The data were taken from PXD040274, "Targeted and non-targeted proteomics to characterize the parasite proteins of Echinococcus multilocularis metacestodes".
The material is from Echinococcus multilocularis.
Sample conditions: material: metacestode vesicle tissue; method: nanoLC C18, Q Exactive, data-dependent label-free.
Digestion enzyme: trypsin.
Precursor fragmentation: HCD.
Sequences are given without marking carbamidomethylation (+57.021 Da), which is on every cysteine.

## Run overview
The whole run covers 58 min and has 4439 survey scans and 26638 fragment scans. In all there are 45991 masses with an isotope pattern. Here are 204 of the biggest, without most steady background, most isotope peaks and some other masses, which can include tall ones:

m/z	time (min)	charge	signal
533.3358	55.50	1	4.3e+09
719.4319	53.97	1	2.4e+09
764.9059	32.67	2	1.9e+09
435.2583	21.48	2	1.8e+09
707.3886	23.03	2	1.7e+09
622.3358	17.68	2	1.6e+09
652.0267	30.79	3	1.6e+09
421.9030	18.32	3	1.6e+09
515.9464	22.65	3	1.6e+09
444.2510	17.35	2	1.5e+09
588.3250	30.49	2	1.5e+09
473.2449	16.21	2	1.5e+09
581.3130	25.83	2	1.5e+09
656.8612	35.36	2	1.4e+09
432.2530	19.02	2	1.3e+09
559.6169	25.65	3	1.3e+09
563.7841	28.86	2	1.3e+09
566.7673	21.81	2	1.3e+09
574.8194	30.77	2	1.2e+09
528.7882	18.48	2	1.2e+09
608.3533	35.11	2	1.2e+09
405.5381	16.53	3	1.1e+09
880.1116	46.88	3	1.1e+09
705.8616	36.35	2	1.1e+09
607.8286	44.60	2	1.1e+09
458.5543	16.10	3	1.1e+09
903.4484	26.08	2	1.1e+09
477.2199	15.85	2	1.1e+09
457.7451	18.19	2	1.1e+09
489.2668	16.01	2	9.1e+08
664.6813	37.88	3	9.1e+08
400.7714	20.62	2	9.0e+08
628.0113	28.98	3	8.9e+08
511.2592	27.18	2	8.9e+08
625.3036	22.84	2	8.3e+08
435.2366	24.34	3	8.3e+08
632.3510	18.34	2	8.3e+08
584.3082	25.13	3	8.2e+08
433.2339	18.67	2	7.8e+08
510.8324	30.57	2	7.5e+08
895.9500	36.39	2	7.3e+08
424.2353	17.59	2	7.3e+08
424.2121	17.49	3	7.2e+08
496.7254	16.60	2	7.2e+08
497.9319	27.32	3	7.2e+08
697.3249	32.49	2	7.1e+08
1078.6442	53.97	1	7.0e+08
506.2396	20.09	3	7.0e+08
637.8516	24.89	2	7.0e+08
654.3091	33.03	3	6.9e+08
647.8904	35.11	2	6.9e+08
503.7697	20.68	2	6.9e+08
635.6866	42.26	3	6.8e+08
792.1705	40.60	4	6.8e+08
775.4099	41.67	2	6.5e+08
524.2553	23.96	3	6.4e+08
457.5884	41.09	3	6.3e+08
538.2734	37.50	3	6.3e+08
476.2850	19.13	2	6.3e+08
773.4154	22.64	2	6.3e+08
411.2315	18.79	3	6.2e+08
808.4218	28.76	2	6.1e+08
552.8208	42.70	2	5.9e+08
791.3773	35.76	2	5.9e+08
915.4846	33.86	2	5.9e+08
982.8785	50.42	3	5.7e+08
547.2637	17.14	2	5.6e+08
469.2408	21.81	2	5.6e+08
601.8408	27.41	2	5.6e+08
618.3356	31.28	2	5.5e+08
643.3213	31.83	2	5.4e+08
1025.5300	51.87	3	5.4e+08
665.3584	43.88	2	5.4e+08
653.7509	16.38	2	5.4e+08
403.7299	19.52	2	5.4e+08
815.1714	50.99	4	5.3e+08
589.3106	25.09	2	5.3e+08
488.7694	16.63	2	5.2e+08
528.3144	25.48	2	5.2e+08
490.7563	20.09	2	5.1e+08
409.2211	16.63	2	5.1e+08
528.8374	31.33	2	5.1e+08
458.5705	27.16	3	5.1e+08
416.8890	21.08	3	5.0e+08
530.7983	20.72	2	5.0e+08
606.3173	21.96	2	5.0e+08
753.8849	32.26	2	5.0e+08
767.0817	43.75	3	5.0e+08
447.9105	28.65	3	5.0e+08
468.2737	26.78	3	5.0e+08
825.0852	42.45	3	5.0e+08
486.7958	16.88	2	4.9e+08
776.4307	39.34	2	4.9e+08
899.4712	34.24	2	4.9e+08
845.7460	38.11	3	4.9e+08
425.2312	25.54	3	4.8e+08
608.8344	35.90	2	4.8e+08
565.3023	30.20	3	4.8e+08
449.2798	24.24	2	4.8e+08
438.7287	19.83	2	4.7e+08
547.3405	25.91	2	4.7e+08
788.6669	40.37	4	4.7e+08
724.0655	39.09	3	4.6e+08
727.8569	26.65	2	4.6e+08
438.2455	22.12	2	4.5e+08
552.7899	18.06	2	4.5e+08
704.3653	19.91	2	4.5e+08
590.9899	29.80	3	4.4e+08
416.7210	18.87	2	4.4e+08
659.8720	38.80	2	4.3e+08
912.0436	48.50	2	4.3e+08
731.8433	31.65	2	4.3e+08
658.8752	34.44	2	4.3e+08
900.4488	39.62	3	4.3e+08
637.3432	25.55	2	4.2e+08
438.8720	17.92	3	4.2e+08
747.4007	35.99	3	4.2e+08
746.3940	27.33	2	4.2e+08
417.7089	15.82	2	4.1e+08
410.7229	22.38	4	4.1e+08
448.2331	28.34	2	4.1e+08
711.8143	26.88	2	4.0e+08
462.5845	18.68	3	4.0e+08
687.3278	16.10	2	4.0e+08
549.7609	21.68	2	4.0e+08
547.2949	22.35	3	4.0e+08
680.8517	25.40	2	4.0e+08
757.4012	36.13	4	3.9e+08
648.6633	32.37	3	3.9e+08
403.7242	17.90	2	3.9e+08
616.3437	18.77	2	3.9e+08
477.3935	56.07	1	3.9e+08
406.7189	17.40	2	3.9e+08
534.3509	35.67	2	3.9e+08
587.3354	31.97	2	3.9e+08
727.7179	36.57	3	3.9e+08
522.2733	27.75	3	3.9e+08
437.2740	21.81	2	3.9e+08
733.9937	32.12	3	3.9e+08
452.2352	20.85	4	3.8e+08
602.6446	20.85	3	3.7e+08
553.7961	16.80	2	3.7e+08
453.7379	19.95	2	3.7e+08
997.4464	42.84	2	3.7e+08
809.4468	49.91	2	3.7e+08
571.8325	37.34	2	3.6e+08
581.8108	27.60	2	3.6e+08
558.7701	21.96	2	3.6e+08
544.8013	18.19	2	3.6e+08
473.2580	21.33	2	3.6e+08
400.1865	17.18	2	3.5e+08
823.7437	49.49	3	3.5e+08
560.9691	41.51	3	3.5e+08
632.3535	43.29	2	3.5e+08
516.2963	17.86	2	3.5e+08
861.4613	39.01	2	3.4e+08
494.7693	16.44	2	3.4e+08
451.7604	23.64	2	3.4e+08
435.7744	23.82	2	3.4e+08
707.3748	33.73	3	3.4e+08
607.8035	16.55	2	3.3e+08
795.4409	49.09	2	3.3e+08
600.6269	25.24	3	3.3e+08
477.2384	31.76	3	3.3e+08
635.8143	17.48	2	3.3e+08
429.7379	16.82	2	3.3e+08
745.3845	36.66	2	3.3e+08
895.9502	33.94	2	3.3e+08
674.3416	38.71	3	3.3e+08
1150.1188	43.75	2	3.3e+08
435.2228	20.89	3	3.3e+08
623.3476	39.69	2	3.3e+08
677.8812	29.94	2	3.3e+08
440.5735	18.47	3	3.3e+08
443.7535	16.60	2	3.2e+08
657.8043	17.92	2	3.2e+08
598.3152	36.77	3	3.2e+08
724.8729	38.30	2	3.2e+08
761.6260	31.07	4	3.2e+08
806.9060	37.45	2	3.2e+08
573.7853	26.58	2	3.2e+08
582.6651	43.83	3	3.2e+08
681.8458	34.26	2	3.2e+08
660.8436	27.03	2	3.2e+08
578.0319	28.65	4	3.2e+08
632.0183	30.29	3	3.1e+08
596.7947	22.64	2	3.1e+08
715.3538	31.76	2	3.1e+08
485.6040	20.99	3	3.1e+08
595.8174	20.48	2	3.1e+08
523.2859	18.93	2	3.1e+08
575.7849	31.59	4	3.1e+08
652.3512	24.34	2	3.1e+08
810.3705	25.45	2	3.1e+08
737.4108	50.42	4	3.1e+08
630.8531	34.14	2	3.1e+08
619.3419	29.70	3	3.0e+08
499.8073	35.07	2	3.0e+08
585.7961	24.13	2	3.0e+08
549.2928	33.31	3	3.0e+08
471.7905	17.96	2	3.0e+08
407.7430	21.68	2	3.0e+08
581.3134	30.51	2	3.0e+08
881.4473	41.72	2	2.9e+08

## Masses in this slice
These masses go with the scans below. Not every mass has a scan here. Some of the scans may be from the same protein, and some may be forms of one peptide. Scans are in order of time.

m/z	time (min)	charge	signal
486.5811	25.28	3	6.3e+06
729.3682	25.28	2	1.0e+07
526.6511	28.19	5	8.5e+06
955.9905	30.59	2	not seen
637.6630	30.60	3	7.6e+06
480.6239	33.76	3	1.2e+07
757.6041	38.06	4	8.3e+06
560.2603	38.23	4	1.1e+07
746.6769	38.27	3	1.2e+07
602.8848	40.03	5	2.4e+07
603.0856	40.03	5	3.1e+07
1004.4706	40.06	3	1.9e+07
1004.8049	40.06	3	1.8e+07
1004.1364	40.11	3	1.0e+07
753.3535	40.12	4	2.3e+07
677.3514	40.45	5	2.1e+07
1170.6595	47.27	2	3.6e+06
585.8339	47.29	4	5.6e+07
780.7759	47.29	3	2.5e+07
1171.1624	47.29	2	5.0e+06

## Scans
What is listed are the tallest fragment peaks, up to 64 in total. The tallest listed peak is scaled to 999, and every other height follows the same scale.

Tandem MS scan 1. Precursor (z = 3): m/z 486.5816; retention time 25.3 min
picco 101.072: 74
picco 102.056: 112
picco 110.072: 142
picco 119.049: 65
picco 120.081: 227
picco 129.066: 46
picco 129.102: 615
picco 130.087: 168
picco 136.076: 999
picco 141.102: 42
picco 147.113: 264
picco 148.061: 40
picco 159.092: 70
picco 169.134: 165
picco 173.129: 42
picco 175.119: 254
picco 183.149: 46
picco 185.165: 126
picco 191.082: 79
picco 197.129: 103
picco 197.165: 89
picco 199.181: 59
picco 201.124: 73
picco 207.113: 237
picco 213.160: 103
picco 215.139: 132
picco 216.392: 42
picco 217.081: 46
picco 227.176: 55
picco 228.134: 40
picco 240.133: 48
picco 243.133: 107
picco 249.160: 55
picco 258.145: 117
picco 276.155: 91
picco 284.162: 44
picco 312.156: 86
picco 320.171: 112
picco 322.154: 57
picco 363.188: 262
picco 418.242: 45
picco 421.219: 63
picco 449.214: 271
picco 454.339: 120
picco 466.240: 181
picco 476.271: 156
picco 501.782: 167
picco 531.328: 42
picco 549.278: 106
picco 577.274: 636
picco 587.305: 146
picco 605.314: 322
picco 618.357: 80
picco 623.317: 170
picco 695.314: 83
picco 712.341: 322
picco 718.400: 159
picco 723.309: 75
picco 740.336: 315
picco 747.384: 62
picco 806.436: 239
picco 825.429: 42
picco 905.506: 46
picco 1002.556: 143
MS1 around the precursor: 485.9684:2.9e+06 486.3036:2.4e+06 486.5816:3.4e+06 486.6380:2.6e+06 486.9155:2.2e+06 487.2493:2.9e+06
Best hit: RYEQYIELSEK
Probability correct: 0.99
Protein: Transmembrane protein 120b (EmuJ_000844300, A0A068Y8I7)
Annotation: immonium Q = 101.072, immonium E = 102.056, y_1-H2O = 129.102, y_1-NH3 = 130.087, immonium Y = 136.076, y_1 = 147.113, internal LS-CO = 173.129, internal LS = 201.124, internal IE-CO = 215.139, internal SE = 217.081, internal IE = 243.133, y_2-H2O = 258.145, y_2 = 276.155, b_2 = 320.171, y_3 = 363.188, a_3 = 421.219, b_3 = 449.214, y_4 = 476.271, a_4 = 549.278, b_4 = 577.274, y_5-H2O = 587.305, y_5 = 605.314, a_5 = 712.341, y_6 = 718.400, b_5-NH3 = 723.309, b_5 = 740.336

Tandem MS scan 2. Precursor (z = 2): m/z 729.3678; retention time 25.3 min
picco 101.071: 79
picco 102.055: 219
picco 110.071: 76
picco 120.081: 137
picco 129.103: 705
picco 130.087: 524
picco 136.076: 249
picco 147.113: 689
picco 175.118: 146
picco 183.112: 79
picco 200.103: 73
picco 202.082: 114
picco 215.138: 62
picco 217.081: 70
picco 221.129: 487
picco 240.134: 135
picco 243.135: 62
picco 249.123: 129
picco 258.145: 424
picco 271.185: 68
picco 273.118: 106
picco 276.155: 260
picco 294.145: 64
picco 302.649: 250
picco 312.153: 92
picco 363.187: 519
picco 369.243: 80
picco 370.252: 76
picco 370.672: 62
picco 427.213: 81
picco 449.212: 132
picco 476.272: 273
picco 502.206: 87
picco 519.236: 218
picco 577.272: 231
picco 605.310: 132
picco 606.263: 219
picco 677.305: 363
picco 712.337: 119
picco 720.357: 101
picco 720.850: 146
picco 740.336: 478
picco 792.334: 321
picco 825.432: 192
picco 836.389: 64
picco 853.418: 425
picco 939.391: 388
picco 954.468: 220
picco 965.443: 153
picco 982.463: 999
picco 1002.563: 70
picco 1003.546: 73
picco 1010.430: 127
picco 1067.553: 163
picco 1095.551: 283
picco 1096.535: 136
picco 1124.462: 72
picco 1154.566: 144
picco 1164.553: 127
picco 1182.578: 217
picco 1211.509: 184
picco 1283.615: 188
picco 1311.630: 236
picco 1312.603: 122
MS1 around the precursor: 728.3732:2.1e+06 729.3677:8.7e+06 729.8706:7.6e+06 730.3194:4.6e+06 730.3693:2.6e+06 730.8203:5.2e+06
Same neutral mass as scan 1, at another charge and at about the same time. The peaks in common include that scan's b_3, b_4, b_5, y_1, y_2, y_3, y_4 and y_5.
Best hit: RYEQYIELSEK
Probability correct: 0.99
Protein: Transmembrane protein 120b (EmuJ_000844300, A0A068Y8I7)
Annotation: immonium Q = 101.071, immonium E = 102.055, y_1-H2O = 129.103, y_1-NH3 = 130.087, immonium Y = 136.076, y_1 = 147.113, internal IE-CO = 215.138, internal SE = 217.081, internal IE = 243.135, y_2-H2O = 258.145, y_2 = 276.155, y_3 = 363.187, b_5++ = 370.672, b_6++ = 427.213, b_3 = 449.212, y_4 = 476.272, b_4 = 577.272, y_5 = 605.310, a_5 = 712.337, precursor-H2O++ = 720.357, precursor-NH3++ = 720.850, b_5 = 740.336, b_6-NH3 = 836.389, b_6 = 853.418, a_7 = 954.468, b_7-NH3 = 965.443, b_7 = 982.463, a_8 = 1067.553, b_8 = 1095.551, b_9 = 1182.578, y_10-H2O = 1283.615, b_10 = 1311.630
Another precursor seems to contribute: TFSNAFDASPSCR, charge 2, m/z 730.32; its peaks: y_1 = 175.118, b_2 = 249.123, y_4 = 519.236, y_5 = 606.263, y_6 = 677.305, y_7 = 792.334, y_9 = 1010.430, y_11 = 1211.509

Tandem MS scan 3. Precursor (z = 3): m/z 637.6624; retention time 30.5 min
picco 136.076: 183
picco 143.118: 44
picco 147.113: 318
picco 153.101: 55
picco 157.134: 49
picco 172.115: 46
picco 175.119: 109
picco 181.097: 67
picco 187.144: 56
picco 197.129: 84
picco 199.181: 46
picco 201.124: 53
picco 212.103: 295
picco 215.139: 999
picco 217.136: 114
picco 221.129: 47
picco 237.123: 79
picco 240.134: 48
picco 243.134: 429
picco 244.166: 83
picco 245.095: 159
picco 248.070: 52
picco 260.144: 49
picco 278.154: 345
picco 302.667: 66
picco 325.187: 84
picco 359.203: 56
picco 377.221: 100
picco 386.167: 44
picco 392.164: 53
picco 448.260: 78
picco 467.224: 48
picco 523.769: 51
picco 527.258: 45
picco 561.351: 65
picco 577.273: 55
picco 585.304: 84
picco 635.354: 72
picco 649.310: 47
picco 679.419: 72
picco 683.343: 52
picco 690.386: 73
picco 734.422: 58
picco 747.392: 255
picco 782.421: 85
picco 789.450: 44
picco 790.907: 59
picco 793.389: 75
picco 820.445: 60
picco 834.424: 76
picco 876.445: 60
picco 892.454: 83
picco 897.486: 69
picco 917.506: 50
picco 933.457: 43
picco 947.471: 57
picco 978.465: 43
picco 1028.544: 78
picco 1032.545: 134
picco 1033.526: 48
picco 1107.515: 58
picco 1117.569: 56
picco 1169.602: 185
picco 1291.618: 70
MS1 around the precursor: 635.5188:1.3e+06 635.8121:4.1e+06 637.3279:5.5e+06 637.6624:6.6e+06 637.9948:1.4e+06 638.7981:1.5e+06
Best hit: LESSPNIHDQVELAVMK selected as M+1
Probability correct: 0.99
Protein: Transmembrane protein 120b (EmuJ_000844300, A0A068Y8I7)
Annotation: y_1 = 147.113, internal PN = 212.103, a_2 = 215.139, b_2 = 243.134, y_2-H2O = 260.144, y_2 = 278.154, internal PNI = 325.187, y_3 = 377.221, internal SSPN = 386.167, y_4 = 448.260, internal PNIHD = 577.273, y_10++ = 585.304, y_6 = 690.386, y_13++ = 747.392, y_7 = 789.450, y_14++ = 790.907, y_15++ = 834.424, y_8 = 917.506, y_9 = 1032.545, y_10 = 1169.602

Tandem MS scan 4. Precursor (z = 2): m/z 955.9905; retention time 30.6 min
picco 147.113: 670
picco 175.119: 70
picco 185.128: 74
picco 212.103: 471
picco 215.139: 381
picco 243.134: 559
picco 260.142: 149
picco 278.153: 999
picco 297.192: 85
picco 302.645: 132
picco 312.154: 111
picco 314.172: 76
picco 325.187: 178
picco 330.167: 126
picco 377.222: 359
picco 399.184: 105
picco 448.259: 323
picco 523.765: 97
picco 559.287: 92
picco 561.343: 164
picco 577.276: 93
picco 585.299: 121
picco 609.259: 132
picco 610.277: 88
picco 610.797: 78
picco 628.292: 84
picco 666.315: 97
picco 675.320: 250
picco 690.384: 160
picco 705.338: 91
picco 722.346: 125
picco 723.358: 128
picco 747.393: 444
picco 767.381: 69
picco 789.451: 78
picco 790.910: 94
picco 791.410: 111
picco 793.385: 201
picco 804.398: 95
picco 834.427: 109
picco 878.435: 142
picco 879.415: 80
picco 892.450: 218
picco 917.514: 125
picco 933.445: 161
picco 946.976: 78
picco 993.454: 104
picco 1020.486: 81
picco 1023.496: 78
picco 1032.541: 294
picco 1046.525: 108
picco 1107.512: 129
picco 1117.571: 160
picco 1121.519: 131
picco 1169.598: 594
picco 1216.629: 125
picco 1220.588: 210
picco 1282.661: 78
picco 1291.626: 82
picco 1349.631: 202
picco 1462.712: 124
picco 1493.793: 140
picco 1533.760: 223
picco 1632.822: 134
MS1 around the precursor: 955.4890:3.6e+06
Best hit: LESSPNIHDQVELAVMK selected as M+1
Probability correct: 0.99
Protein: Transmembrane protein 120b (EmuJ_000844300, A0A068Y8I7)
Annotation: y_1 = 147.113, internal LA = 185.128, internal PN = 212.103, a_2 = 215.139, b_2 = 243.134, y_2-H2O = 260.142, y_2 = 278.153, b_3-H2O = 312.154, internal ELA = 314.172, internal PNI = 325.187, b_3 = 330.167, y_3 = 377.222, b_4-H2O = 399.184, y_4 = 448.259, y_5 = 561.343, internal PNIHD = 577.276, y_10++ = 585.299, b_6-H2O = 610.277, b_11++ = 610.797, b_6 = 628.292, b_12-H2O++ = 666.315, b_12++ = 675.320, y_6 = 690.384, y_13++ = 747.393, b_14++ = 767.381, y_7 = 789.451, y_14++ = 790.910, y_14++ 13C = 791.410, y_15++ = 834.427, b_8 = 878.435, y_8 = 917.514, precursor-NH3++ = 946.976, b_9 = 993.454, y_9 = 1032.541, b_10 = 1121.519, y_10 = 1169.598, b_11 = 1220.588, b_12 = 1349.631, b_13 = 1462.712, y_13 = 1493.793, b_14 = 1533.760, b_15 = 1632.822

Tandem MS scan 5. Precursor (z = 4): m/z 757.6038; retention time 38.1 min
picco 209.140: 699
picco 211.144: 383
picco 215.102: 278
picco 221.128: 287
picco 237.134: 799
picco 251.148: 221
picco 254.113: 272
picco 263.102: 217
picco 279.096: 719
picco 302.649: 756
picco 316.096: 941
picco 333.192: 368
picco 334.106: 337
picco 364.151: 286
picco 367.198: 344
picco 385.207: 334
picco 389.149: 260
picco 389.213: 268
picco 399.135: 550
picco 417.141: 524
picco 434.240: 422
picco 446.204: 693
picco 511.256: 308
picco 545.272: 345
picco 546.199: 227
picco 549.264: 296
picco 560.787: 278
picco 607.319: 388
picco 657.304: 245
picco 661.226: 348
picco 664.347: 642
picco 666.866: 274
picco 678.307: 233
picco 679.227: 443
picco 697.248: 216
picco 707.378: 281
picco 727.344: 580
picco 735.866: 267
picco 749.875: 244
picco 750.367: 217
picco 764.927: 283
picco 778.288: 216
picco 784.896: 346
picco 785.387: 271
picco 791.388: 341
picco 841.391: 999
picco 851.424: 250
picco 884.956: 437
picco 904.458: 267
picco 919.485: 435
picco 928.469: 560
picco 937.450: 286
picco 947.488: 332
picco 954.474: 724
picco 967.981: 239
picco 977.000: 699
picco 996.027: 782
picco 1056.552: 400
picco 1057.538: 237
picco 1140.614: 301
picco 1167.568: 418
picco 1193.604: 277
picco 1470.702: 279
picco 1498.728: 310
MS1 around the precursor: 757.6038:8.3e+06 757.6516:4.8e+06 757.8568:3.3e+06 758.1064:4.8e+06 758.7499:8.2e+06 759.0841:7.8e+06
Best hit: EGM(+15.99)TFDVYDPSSLVFEHHKLEDTWK selected as M+1
Probability correct: 0.99
Protein: Aldo keto reductase (EmuJ_000156200, A0A087W016)
Annotation: b_3-H2O = 316.096, y_2 = 333.192, b_3 = 334.106, internal TFD = 364.151, internal PSSL = 385.207, b_4-H2O = 417.141, y_3 = 434.240, y_4 = 549.264, y_5 = 678.307, b_6 = 697.248, y_12++ = 784.896, y_6 = 791.388, y_14++ = 884.956, y_7 = 919.485, y_15++ = 928.469, y_16-H2O++ = 967.981, y_16++ = 977.000, y_8 = 1056.552, y_9 = 1193.604

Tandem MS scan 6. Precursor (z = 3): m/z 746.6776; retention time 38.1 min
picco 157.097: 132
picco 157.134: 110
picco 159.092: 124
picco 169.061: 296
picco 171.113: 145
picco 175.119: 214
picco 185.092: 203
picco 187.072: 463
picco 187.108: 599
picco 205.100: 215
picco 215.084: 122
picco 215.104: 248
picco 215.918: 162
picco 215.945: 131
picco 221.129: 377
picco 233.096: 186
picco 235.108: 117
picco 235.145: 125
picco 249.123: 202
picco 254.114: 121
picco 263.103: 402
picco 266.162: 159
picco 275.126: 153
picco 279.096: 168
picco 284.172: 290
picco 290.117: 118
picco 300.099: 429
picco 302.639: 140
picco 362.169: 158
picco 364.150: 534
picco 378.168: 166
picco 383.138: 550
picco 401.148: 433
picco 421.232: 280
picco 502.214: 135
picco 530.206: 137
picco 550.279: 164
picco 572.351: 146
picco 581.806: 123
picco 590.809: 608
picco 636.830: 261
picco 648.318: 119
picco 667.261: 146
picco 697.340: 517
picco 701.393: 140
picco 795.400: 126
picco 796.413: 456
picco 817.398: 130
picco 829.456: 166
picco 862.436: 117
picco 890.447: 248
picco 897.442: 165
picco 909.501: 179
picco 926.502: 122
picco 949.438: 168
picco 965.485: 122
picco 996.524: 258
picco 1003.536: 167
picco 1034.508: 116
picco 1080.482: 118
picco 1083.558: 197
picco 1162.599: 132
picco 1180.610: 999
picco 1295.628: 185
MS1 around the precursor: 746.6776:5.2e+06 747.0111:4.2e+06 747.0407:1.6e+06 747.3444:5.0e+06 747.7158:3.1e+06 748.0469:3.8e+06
Best hit: EGMTFDVYDPSSLVFEHHK
Probability correct: 0.99
Protein: Aldo keto reductase (EmuJ_000156200, A0A087W016)
Annotation: internal PS-CO = 157.097, b_2-H2O = 169.061, internal PS = 185.092, b_2 = 187.072, internal DV-CO = 187.108, internal MT-CO = 205.100, internal MT-H2O = 215.084, internal DV = 215.104, internal TF-CO = 221.129, internal MT = 233.096, internal FD-CO = 235.108, internal TF = 249.123, internal FD = 263.103, y_2-H2O = 266.162, internal HH = 275.126, internal YD = 279.096, y_2 = 284.172, a_3 = 290.117, b_3-H2O = 300.099, internal FDV = 362.169, internal TFD = 364.150, internal DVY = 378.168, b_4-H2O = 401.148, y_3 = 421.232, y_4 = 550.279, y_10-H2O++ = 581.806, y_10++ = 590.809, y_11++ = 648.318, y_5 = 697.340, y_6 = 796.413, y_7 = 909.501, y_8 = 996.524, y_9 = 1083.558, y_10-H2O = 1162.599, y_10 = 1180.610, y_11 = 1295.628

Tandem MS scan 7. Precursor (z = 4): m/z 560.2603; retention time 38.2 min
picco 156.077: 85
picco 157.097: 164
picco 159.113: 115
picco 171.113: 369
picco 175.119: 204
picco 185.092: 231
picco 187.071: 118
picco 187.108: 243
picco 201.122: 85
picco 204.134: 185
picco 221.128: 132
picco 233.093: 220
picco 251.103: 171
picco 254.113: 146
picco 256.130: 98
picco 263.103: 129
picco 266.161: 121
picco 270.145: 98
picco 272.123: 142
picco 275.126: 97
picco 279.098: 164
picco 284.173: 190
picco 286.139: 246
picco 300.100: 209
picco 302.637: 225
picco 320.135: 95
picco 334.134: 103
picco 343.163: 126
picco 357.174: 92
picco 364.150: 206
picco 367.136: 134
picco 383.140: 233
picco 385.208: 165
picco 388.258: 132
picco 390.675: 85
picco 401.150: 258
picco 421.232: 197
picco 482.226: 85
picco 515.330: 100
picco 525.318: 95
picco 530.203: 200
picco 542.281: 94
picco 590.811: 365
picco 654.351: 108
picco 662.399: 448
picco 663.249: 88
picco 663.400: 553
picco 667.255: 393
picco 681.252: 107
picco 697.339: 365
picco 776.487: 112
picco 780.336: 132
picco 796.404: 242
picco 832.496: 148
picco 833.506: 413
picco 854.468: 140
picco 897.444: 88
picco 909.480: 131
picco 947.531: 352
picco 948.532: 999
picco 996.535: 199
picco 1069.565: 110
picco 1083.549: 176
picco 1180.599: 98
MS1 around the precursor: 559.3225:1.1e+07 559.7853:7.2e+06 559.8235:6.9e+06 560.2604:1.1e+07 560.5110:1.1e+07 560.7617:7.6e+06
Same neutral mass as scan 6, at another charge and at about the same time. The peaks in common include that scan's y_2, y_3, y_5, y_6, y_8, y_9, y_10 and y_10++.
Best hit: EGMTFDVYDPSSLVFEHHK
Probability correct: 0.99
Protein: Aldo keto reductase (EmuJ_000156200, A0A087W016)
Annotation: b_2 = 187.071, internal PSS-H2O = 254.113, y_2-H2O = 266.161, internal PSS = 272.123, y_2 = 284.173, b_3-H2O = 300.100, internal TFD = 364.150, internal PSSL = 385.208, b_4-H2O = 401.150, y_3 = 421.232, y_9++ = 542.281, y_10++ = 590.811, b_6-H2O = 663.249, b_6 = 681.252, y_5 = 697.339, b_7 = 780.336, y_6 = 796.404, y_7 = 909.480, y_8 = 996.535, y_9 = 1083.549, y_10 = 1180.599
Another precursor seems to contribute: AVDGIFQVLR, charge 2, m/z 559.32; its peaks: b_2 = 171.113, y_1 = 175.119, b_3 = 286.139, b_4 = 343.163, y_4 = 515.330, y_5 = 662.399, y_7 = 832.496, y_8 = 947.531

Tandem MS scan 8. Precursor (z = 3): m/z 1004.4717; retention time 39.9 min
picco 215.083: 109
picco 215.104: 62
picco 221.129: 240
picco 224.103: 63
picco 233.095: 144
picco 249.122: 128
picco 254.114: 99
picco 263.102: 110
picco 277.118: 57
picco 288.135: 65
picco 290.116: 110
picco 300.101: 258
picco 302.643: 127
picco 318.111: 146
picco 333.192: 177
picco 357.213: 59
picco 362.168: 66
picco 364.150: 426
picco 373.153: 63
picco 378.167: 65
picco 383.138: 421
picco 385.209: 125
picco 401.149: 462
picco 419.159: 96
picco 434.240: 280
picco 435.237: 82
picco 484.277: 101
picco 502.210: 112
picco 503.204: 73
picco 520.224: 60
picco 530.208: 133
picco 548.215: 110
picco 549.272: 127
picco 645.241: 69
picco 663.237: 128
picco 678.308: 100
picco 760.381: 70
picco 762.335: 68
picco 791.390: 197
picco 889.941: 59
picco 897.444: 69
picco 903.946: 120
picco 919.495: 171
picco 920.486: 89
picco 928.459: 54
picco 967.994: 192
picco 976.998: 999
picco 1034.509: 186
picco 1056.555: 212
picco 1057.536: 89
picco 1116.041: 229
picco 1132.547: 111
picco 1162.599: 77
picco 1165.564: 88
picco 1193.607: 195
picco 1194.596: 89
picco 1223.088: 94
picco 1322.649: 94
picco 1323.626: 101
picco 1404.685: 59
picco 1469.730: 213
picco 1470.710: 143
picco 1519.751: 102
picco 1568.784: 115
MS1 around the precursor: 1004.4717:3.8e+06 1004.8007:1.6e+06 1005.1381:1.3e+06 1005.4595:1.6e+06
Best hit: EGMTFDVYDPSSLVFEHHKLEDTWK selected as M+1
Probability correct: 0.99
Protein: Aldo keto reductase (EmuJ_000156200, A0A087W016)
Annotation: internal MT-H2O = 215.083, internal DV = 215.104, internal TF-CO = 221.129, internal MT = 233.095, internal TF = 249.122, internal FD = 263.102, internal FE = 277.118, internal TW = 288.135, a_3 = 290.116, b_3-H2O = 300.101, b_3 = 318.111, y_2 = 333.192, internal FDV = 362.168, internal TFD = 364.150, internal DVY = 378.167, internal PSSL = 385.209, b_4-H2O = 401.149, b_4 = 419.159, y_3 = 434.240, internal PSSLV = 484.277, b_5-H2O = 548.215, y_4 = 549.272, b_6-H2O = 663.237, y_5 = 678.308, y_6 = 791.390, y_7 = 919.495, y_16-H2O++ = 967.994, y_16++ = 976.998, y_17++ = 1034.509, y_8 = 1056.555, y_18++ = 1116.041, y_19++ = 1165.564, y_9 = 1193.607, y_20++ = 1223.088, y_10 = 1322.649, y_11 = 1469.730, y_12 = 1568.784

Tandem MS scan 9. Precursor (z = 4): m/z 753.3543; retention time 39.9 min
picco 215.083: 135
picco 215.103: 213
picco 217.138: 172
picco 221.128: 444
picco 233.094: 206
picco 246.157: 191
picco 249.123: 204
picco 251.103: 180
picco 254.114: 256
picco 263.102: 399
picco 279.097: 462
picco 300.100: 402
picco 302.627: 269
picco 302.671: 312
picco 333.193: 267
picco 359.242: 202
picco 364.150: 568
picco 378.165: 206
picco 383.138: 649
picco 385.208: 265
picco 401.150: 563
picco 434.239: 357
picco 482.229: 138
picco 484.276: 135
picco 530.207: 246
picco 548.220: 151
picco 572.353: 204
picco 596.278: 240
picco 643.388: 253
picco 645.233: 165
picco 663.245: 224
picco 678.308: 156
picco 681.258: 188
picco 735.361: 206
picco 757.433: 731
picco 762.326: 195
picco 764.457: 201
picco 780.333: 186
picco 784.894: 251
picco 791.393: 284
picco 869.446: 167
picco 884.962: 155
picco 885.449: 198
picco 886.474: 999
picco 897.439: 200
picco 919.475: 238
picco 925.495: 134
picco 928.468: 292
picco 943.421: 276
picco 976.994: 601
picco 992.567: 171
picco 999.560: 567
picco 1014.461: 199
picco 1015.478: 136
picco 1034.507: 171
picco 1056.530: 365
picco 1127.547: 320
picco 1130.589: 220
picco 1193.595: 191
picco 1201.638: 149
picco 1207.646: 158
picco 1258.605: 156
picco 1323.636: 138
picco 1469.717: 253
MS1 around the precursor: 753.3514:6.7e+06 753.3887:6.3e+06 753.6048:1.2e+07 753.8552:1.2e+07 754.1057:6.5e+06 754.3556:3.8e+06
Relative to scan 7, the neutral mass is about 772.38 Da heavier. The peaks in common include scan 7's b_6. Shifted by that mass, divided by the ion's charge: scan 7's y_3 to 1193.595 (y_9 here), y_5 to 1469.717 (y_11 here), y_9++ to 928.468 (y_15++ here), y_10++ to 976.994 (y_16++ here).
Best hit: EGMTFDVYDPSSLVFEHHKLEDTWK
Probability correct: 0.99
Protein: Aldo keto reductase (EmuJ_000156200, A0A087W016)
Annotation: b_3-H2O = 300.100, y_2 = 333.193, internal TFD = 364.150, internal DVY = 378.165, internal PSSL = 385.208, b_4-H2O = 401.150, y_3 = 434.239, internal PSSLV = 484.276, b_5-H2O = 548.220, b_6-H2O = 663.245, y_5 = 678.308, b_6 = 681.258, y_11++ = 735.361, y_12++ = 784.894, y_6 = 791.393, y_14++ = 884.962, y_7 = 919.475, y_15++ = 928.468, y_16++ = 976.994, y_17++ = 1034.507, y_9 = 1193.595, y_11 = 1469.717

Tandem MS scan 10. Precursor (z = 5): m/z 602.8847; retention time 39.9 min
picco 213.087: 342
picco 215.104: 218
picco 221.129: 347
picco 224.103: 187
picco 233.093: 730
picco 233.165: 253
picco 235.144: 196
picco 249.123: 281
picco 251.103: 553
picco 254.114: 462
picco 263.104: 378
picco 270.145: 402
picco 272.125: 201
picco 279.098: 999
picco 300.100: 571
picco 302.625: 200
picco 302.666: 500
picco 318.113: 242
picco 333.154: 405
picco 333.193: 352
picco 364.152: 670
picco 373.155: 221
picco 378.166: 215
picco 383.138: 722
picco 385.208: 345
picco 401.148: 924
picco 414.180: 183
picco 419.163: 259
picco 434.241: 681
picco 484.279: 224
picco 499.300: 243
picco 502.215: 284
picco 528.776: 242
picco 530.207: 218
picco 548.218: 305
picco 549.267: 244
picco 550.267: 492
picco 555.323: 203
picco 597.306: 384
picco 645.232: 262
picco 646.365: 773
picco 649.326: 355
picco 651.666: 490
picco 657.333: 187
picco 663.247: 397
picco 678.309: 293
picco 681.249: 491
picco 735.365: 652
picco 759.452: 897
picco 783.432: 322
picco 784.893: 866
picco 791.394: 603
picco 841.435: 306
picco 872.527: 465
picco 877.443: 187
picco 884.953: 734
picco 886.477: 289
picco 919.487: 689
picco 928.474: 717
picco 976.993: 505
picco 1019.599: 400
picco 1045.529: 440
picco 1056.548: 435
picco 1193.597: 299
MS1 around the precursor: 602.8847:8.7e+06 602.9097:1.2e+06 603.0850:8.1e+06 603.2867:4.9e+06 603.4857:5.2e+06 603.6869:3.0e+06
The same neutral mass as scan 9, in a different charge state and at about the same time. Shared peaks include that scan's y_6, y_7, y_9, y_11++, y_12++, y_14++, y_15++ and y_16++.
Best hit: EGMTFDVYDPSSLVFEHHKLEDTWK
Probability correct: 0.99
Protein: Aldo keto reductase (EmuJ_000156200, A0A087W016)
Annotation: internal DP = 213.087, internal DV = 215.104, internal TF-CO = 221.129, internal TF = 249.123, internal YD-CO = 251.103, internal PSS-H2O = 254.114, internal FD = 263.104, internal PSS = 272.125, internal YD = 279.098, b_3-H2O = 300.100, b_3 = 318.113, y_2 = 333.193, internal TFD = 364.152, internal DVY = 378.166, internal PSSL = 385.208, b_4-H2O = 401.148, internal FEH = 414.180, b_4 = 419.163, y_3 = 434.241, internal PSSLV = 484.279, y_8++ = 528.776, b_5-H2O = 548.218, y_4 = 549.267, y_9++ = 597.306, y_16+++ = 651.666, b_6-H2O = 663.247, y_5 = 678.309, b_6 = 681.249, y_11++ = 735.365, y_12++ = 784.893, y_6 = 791.394, y_13++ = 841.435, y_14++ = 884.953, y_7 = 919.487, y_15++ = 928.474, y_16++ = 976.993, y_8 = 1056.548, y_9 = 1193.597
Another precursor seems to contribute: RGDIIVEFDIVYPDR, charge 3, m/z 602.98; its peaks: b_5 = 555.323, y_5 = 649.326, b_7 = 783.432, y_7 = 877.443, b_9 = 1045.529

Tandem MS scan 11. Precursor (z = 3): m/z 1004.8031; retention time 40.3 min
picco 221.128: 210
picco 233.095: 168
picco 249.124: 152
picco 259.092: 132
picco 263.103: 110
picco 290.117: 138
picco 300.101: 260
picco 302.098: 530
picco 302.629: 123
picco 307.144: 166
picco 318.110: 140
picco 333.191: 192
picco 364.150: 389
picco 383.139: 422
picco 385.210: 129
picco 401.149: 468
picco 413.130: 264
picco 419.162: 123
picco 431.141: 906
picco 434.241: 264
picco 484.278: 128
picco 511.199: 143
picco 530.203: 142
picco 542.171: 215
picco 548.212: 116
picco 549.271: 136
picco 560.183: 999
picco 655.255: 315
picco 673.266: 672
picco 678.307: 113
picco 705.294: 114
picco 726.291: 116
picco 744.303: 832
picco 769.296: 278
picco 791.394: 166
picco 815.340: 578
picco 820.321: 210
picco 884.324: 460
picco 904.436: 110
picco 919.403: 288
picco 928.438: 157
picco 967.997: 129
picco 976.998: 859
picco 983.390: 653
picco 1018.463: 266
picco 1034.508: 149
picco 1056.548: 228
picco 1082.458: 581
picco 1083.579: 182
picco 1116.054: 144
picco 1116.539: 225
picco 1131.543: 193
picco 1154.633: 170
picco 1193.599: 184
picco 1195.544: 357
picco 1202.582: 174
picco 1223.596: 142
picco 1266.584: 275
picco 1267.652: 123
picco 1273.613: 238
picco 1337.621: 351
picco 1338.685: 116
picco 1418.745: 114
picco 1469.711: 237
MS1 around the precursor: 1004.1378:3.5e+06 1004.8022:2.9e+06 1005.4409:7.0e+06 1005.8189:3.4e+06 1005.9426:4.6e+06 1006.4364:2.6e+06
Best hit: EGMTFDVYDPSSLVFEHHKLEDTWK selected as M+2
Probability correct: 0.99
Protein: Aldo keto reductase (EmuJ_000156200, A0A087W016)
Annotation: a_3 = 290.117, b_3-H2O = 300.101, b_3 = 318.110, y_2 = 333.191, internal TFD = 364.150, internal PSSL = 385.210, b_4-H2O = 401.149, b_4 = 419.162, y_3 = 434.241, internal PSSLV = 484.278, b_5-H2O = 548.212, y_4 = 549.271, y_5 = 678.307, y_6 = 791.394, y_16-H2O++ = 967.997, y_16++ = 976.998, y_17++ = 1034.508, y_8 = 1056.548, y_18++ = 1116.054, y_9 = 1193.599, y_11 = 1469.711

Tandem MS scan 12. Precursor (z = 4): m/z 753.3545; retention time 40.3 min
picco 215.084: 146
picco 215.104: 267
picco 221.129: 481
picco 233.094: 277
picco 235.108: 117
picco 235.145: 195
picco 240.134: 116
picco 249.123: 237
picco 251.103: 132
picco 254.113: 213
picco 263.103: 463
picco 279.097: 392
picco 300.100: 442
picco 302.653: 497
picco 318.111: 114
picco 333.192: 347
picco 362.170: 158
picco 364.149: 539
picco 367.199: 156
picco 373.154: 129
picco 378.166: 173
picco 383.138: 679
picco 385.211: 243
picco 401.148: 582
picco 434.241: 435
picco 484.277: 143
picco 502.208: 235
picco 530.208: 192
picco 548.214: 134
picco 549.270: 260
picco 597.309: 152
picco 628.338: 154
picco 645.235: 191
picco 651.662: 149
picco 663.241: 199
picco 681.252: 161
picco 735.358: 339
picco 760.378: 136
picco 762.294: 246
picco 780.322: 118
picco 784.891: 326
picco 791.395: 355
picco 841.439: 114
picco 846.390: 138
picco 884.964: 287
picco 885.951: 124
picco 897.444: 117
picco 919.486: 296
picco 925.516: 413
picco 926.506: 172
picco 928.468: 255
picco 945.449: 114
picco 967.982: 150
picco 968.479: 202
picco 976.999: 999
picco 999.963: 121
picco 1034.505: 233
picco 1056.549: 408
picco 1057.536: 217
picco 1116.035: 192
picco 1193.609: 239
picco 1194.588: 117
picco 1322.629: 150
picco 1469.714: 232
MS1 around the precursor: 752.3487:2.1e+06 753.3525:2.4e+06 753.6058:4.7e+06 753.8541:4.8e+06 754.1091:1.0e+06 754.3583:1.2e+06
Same precursor as scan 9 and at about the same time. The peaks in common include scan 9's y_9, y_11, y_11++, y_12++, y_14++, y_15++, y_16++ and y_17++.
Best hit: EGMTFDVYDPSSLVFEHHKLEDTWK
Probability correct: 0.99
Protein: Aldo keto reductase (EmuJ_000156200, A0A087W016)
Annotation: internal MT-H2O = 215.084, internal DV = 215.104, internal TF-CO = 221.129, internal MT = 233.094, internal FD-CO = 235.108, internal TF = 249.123, internal YD-CO = 251.103, internal FD = 263.103, internal YD = 279.097, b_3-H2O = 300.100, b_3 = 318.111, y_2 = 333.192, internal FDV = 362.170, internal TFD = 364.149, internal DVY = 378.166, b_4-H2O = 401.148, y_3 = 434.241, internal PSSLV = 484.277, b_5-H2O = 548.214, y_4 = 549.270, y_9++ = 597.309, y_16+++ = 651.662, b_6-H2O = 663.241, b_6 = 681.252, y_11++ = 735.358, b_7 = 780.322, y_12++ = 784.891, y_6 = 791.395, y_13++ = 841.439, y_14++ = 884.964, y_7 = 919.486, y_15++ = 928.468, y_16-H2O++ = 967.982, y_16-NH3++ = 968.479, y_16++ = 976.999, y_17++ = 1034.505, y_8 = 1056.549, y_18++ = 1116.035, y_9 = 1193.609, y_10 = 1322.629, y_11 = 1469.714

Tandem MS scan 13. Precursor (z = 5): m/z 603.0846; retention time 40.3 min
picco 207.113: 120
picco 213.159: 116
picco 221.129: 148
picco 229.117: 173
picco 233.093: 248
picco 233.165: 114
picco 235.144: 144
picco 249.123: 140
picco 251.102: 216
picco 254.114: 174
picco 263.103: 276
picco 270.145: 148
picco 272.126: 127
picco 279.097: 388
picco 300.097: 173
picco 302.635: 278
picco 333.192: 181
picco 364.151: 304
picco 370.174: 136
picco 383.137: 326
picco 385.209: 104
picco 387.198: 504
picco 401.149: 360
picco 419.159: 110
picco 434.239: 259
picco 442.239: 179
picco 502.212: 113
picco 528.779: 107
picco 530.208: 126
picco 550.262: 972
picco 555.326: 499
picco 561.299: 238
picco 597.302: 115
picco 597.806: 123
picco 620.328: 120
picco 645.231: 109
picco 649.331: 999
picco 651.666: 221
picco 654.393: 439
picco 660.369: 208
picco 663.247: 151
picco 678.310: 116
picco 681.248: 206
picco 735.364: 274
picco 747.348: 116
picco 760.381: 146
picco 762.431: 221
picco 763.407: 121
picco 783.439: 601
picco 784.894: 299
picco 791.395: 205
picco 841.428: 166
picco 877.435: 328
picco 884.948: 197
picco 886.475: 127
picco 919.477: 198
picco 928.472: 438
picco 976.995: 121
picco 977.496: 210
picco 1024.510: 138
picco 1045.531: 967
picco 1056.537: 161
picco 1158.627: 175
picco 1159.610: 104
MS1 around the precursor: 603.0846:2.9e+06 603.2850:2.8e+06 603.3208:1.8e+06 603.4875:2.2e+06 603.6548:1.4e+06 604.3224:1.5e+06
Best hit: EGMTFDVYDPSSLVFEHHKLEDTWK selected as M+1
Probability correct: 0.99
Protein: Aldo keto reductase (EmuJ_000156200, A0A087W016)
Annotation: internal PSS-H2O = 254.114, internal PSS = 272.126, b_3-H2O = 300.097, y_2 = 333.192, internal TFD = 364.151, internal PSSL = 385.209, y_6-H2O++ = 387.198, b_4-H2O = 401.149, b_4 = 419.159, y_3 = 434.239, y_8++ = 528.779, y_13+++ = 561.299, y_9++ = 597.302, y_9++ 13C = 597.806, y_16+++ = 651.666, b_6-H2O = 663.247, y_5 = 678.310, b_6 = 681.248, y_11++ = 735.364, y_12++ = 784.894, y_6 = 791.395, y_13++ = 841.428, y_14++ = 884.948, y_7 = 919.477, y_15++ = 928.472, y_16++ = 976.995, y_16++ 13C = 977.496, y_8 = 1056.537

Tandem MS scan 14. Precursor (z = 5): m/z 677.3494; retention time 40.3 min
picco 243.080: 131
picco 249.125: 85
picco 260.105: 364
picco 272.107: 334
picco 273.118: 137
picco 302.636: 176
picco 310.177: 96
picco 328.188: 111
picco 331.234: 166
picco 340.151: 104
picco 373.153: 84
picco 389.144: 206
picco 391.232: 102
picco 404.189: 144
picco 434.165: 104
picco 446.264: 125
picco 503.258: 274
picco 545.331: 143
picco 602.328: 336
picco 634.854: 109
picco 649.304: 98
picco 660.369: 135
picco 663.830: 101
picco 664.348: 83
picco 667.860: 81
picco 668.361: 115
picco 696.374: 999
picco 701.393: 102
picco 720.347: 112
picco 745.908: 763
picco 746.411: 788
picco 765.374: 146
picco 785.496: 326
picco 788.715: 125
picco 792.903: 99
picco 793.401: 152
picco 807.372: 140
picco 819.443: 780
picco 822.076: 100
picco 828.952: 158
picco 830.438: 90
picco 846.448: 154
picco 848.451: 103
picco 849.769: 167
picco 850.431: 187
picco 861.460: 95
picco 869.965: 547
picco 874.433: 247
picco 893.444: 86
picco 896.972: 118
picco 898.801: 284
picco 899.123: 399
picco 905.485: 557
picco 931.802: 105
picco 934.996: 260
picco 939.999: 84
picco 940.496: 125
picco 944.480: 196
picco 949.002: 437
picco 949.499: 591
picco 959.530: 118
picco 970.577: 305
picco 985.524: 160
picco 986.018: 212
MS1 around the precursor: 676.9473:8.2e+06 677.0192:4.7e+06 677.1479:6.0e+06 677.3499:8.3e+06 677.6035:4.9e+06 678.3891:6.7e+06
Best hit: not identified

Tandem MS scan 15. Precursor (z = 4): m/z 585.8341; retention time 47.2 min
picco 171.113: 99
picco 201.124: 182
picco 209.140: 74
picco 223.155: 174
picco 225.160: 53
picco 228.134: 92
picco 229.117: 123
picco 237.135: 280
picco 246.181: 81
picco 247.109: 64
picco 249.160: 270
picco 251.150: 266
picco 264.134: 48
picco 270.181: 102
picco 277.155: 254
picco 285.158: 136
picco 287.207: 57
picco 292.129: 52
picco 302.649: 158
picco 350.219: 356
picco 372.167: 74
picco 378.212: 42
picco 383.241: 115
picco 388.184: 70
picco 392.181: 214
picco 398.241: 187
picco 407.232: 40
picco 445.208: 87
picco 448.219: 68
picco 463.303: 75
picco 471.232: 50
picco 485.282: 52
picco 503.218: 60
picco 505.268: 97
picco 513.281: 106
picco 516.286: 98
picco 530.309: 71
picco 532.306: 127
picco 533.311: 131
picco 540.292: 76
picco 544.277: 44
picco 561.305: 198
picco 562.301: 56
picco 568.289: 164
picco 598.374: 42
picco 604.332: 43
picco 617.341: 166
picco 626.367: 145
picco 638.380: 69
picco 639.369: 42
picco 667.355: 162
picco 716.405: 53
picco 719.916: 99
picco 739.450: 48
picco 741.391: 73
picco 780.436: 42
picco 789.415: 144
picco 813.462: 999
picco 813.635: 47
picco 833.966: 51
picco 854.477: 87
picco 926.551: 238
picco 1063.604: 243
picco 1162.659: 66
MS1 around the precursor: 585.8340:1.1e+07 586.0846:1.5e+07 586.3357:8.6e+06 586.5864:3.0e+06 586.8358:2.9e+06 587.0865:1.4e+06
Best hit: LGVQYLDLYLVHLPVSFHVK
Probability correct: 0.99
Protein: Aldo keto reductase (EmuJ_000156200, A0A087W016)
Annotation: b_2 = 171.113, internal LD-CO = 201.124, internal VH-CO = 209.140, internal HL-CO = 223.155, internal VQ = 228.134, internal LD = 229.117, internal VH = 237.135, y_2 = 246.181, internal YL-CO = 249.160, internal HL = 251.150, internal QY-CO = 264.134, b_3 = 270.181, internal YL = 277.155, internal GVQ = 285.158, internal QY = 292.129, internal LVH = 350.219, internal SFH = 372.167, y_3 = 383.241, internal YLD = 392.181, b_4 = 398.241, y_7++ = 407.232, internal GVQY = 448.219, internal LVHL = 463.303, internal VSFH = 471.232, internal YLDL = 505.268, y_4-NH3 = 513.281, y_4 = 530.309, y_9++ = 532.306, a_5 = 533.311, b_5-NH3 = 544.277, b_5 = 561.305, internal PVSFH = 568.289, y_5 = 617.341, y_11++ = 638.380, internal PVSFHV = 667.355, y_6 = 716.405, y_12++ = 719.916, b_7 = 789.415, y_7 = 813.462, y_14++ = 833.966, y_8 = 926.551, y_9 = 1063.604, y_10 = 1162.659

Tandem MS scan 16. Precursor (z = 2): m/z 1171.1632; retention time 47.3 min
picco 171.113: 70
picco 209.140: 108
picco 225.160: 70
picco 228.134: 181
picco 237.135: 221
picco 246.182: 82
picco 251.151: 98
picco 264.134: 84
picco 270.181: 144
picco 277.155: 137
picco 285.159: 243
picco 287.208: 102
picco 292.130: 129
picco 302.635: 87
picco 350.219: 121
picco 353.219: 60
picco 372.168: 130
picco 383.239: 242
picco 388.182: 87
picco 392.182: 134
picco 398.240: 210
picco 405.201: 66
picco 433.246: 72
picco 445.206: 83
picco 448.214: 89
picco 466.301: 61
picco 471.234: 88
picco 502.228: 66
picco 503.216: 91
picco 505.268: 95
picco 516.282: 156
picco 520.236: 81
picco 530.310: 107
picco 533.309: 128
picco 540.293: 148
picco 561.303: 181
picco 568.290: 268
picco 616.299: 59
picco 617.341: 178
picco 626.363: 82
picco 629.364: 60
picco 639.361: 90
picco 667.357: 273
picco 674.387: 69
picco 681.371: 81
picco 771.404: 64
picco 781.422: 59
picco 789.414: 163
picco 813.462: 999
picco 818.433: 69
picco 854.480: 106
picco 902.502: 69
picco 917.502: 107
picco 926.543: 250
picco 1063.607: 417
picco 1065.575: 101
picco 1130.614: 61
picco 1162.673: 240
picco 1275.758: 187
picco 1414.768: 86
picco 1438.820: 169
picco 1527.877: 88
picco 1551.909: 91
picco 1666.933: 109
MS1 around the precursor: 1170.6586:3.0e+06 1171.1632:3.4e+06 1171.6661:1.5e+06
Best hit: LGVQYLDLYLVHLPVSFHVK selected as M+1
Probability correct: 0.99
Protein: Aldo keto reductase (EmuJ_000156200, A0A087W016)
Annotation: b_2 = 171.113, internal VH-CO = 209.140, internal VQ = 228.134, internal VH = 237.135, y_2 = 246.182, internal HL = 251.151, internal QY-CO = 264.134, b_3 = 270.181, internal YL = 277.155, internal QY = 292.130, internal LVH = 350.219, internal SFH = 372.168, y_3 = 383.239, internal YLD = 392.182, b_4 = 398.240, internal VSFH = 471.234, internal YLDL = 505.268, y_4 = 530.310, a_5 = 533.309, b_5 = 561.303, internal PVSFH = 568.290, y_5 = 617.341, internal PVSFHV = 667.357, b_6 = 674.387, b_7-H2O = 771.404, b_7 = 789.414, y_7 = 813.462, b_8 = 902.502, y_8 = 926.543, y_9 = 1063.607, y_10 = 1162.673, y_11 = 1275.758, b_12 = 1414.768, y_12 = 1438.820, y_13 = 1551.909, y_14 = 1666.933

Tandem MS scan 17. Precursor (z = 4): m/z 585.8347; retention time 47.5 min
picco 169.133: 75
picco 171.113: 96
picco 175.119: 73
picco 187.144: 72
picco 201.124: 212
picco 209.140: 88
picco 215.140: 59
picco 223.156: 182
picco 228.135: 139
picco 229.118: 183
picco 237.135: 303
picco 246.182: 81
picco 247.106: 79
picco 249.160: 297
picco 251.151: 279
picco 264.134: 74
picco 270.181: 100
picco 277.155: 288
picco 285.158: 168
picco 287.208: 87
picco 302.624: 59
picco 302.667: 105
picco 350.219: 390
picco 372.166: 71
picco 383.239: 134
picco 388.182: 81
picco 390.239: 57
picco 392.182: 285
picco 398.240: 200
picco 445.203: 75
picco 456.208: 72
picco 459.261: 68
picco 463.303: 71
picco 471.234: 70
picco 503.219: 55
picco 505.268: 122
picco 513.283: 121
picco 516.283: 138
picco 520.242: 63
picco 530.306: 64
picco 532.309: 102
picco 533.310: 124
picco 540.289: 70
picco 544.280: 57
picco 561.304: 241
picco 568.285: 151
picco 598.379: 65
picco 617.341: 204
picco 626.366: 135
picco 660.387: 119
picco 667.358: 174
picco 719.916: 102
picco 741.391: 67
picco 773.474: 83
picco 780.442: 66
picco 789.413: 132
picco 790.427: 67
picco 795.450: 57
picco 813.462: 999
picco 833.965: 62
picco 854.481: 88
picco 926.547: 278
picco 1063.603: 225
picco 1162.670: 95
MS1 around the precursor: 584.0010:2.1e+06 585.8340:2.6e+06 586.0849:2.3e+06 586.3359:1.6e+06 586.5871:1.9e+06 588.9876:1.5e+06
The same precursor as scan 15 and at about the same time. The peaks in common include that scan's y_5, y_7, y_8, y_9, y_9++, y_10, y_12++ and y_14++.
Best hit: LGVQYLDLYLVHLPVSFHVK
Probability correct: 0.99
Protein: Aldo keto reductase (EmuJ_000156200, A0A087W016)
Annotation: b_2 = 171.113, y_2 = 246.182, b_3 = 270.181, internal GVQ = 285.158, internal LVH = 350.219, internal SFH = 372.166, y_3 = 383.239, internal LYL = 390.239, internal YLD = 392.182, b_4 = 398.240, internal LVHL = 463.303, internal VSFH = 471.234, internal YLDL = 505.268, y_4-NH3 = 513.283, internal QYLD = 520.242, y_4 = 530.306, y_9++ = 532.309, a_5 = 533.310, b_5-NH3 = 544.280, b_5 = 561.304, internal PVSFH = 568.285, y_5 = 617.341, internal PVSFHV = 667.358, y_12++ = 719.916, b_7 = 789.413, y_7-H2O = 795.450, y_7 = 813.462, y_14++ = 833.965, y_8 = 926.547, y_9 = 1063.603, y_10 = 1162.670

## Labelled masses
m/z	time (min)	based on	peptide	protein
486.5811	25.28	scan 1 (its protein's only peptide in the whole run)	RYEQYIELSEK	Transmembrane protein 120b (A0A068Y8I7) (rests on one peptide)
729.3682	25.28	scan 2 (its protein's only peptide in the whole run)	RYEQYIELSEK	Transmembrane protein 120b (A0A068Y8I7) (rests on one peptide)
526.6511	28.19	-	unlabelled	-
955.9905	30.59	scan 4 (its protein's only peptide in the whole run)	LESSPNIHDQVELAVMK selected as M+1	Transmembrane protein 120b (A0A068Y8I7) (rests on one peptide)
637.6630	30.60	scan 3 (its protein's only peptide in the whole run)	LESSPNIHDQVELAVMK selected as M+1	Transmembrane protein 120b (A0A068Y8I7) (rests on one peptide)
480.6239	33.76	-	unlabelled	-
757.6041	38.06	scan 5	EGM(+15.99)TFDVYDPSSLVFEHHKLEDTWK selected as M+1	Aldo keto reductase (A0A087W016)
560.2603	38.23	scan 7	EGMTFDVYDPSSLVFEHHK	Aldo keto reductase (A0A087W016)
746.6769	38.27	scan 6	EGMTFDVYDPSSLVFEHHK	Aldo keto reductase (A0A087W016)
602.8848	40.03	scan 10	EGMTFDVYDPSSLVFEHHKLEDTWK	Aldo keto reductase (A0A087W016)
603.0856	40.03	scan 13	EGMTFDVYDPSSLVFEHHKLEDTWK selected as M+1	Aldo keto reductase (A0A087W016)
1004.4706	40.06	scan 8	EGMTFDVYDPSSLVFEHHKLEDTWK selected as M+1	Aldo keto reductase (A0A087W016)
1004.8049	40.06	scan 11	EGMTFDVYDPSSLVFEHHKLEDTWK selected as M+2	Aldo keto reductase (A0A087W016)
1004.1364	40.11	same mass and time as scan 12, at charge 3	EGMTFDVYDPSSLVFEHHKLEDTWK	Aldo keto reductase (A0A087W016)
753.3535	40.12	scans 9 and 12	EGMTFDVYDPSSLVFEHHKLEDTWK	Aldo keto reductase (A0A087W016)
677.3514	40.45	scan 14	unlabelled	-
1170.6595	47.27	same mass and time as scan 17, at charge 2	LGVQYLDLYLVHLPVSFHVK	Aldo keto reductase (A0A087W016)
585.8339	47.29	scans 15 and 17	LGVQYLDLYLVHLPVSFHVK	Aldo keto reductase (A0A087W016)
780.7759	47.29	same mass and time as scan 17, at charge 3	LGVQYLDLYLVHLPVSFHVK	Aldo keto reductase (A0A087W016)
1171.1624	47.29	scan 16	LGVQYLDLYLVHLPVSFHVK selected as M+1	Aldo keto reductase (A0A087W016)

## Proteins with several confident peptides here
- Scans 1, 2, 3 and 4: 2 peptides of Transmembrane protein 120b (EmuJ_000844300, A0A068Y8I7). These scans cover residues 21-31 and 60-76 of its 359 residues.
- Scans 5, 6, 7, 8, 9, 10, 11, 12, 13, 15, 16 and 17: 3 peptides of Aldo keto reductase (EmuJ_000156200, A0A087W016). These scans cover residues 102-146 of its 152 residues.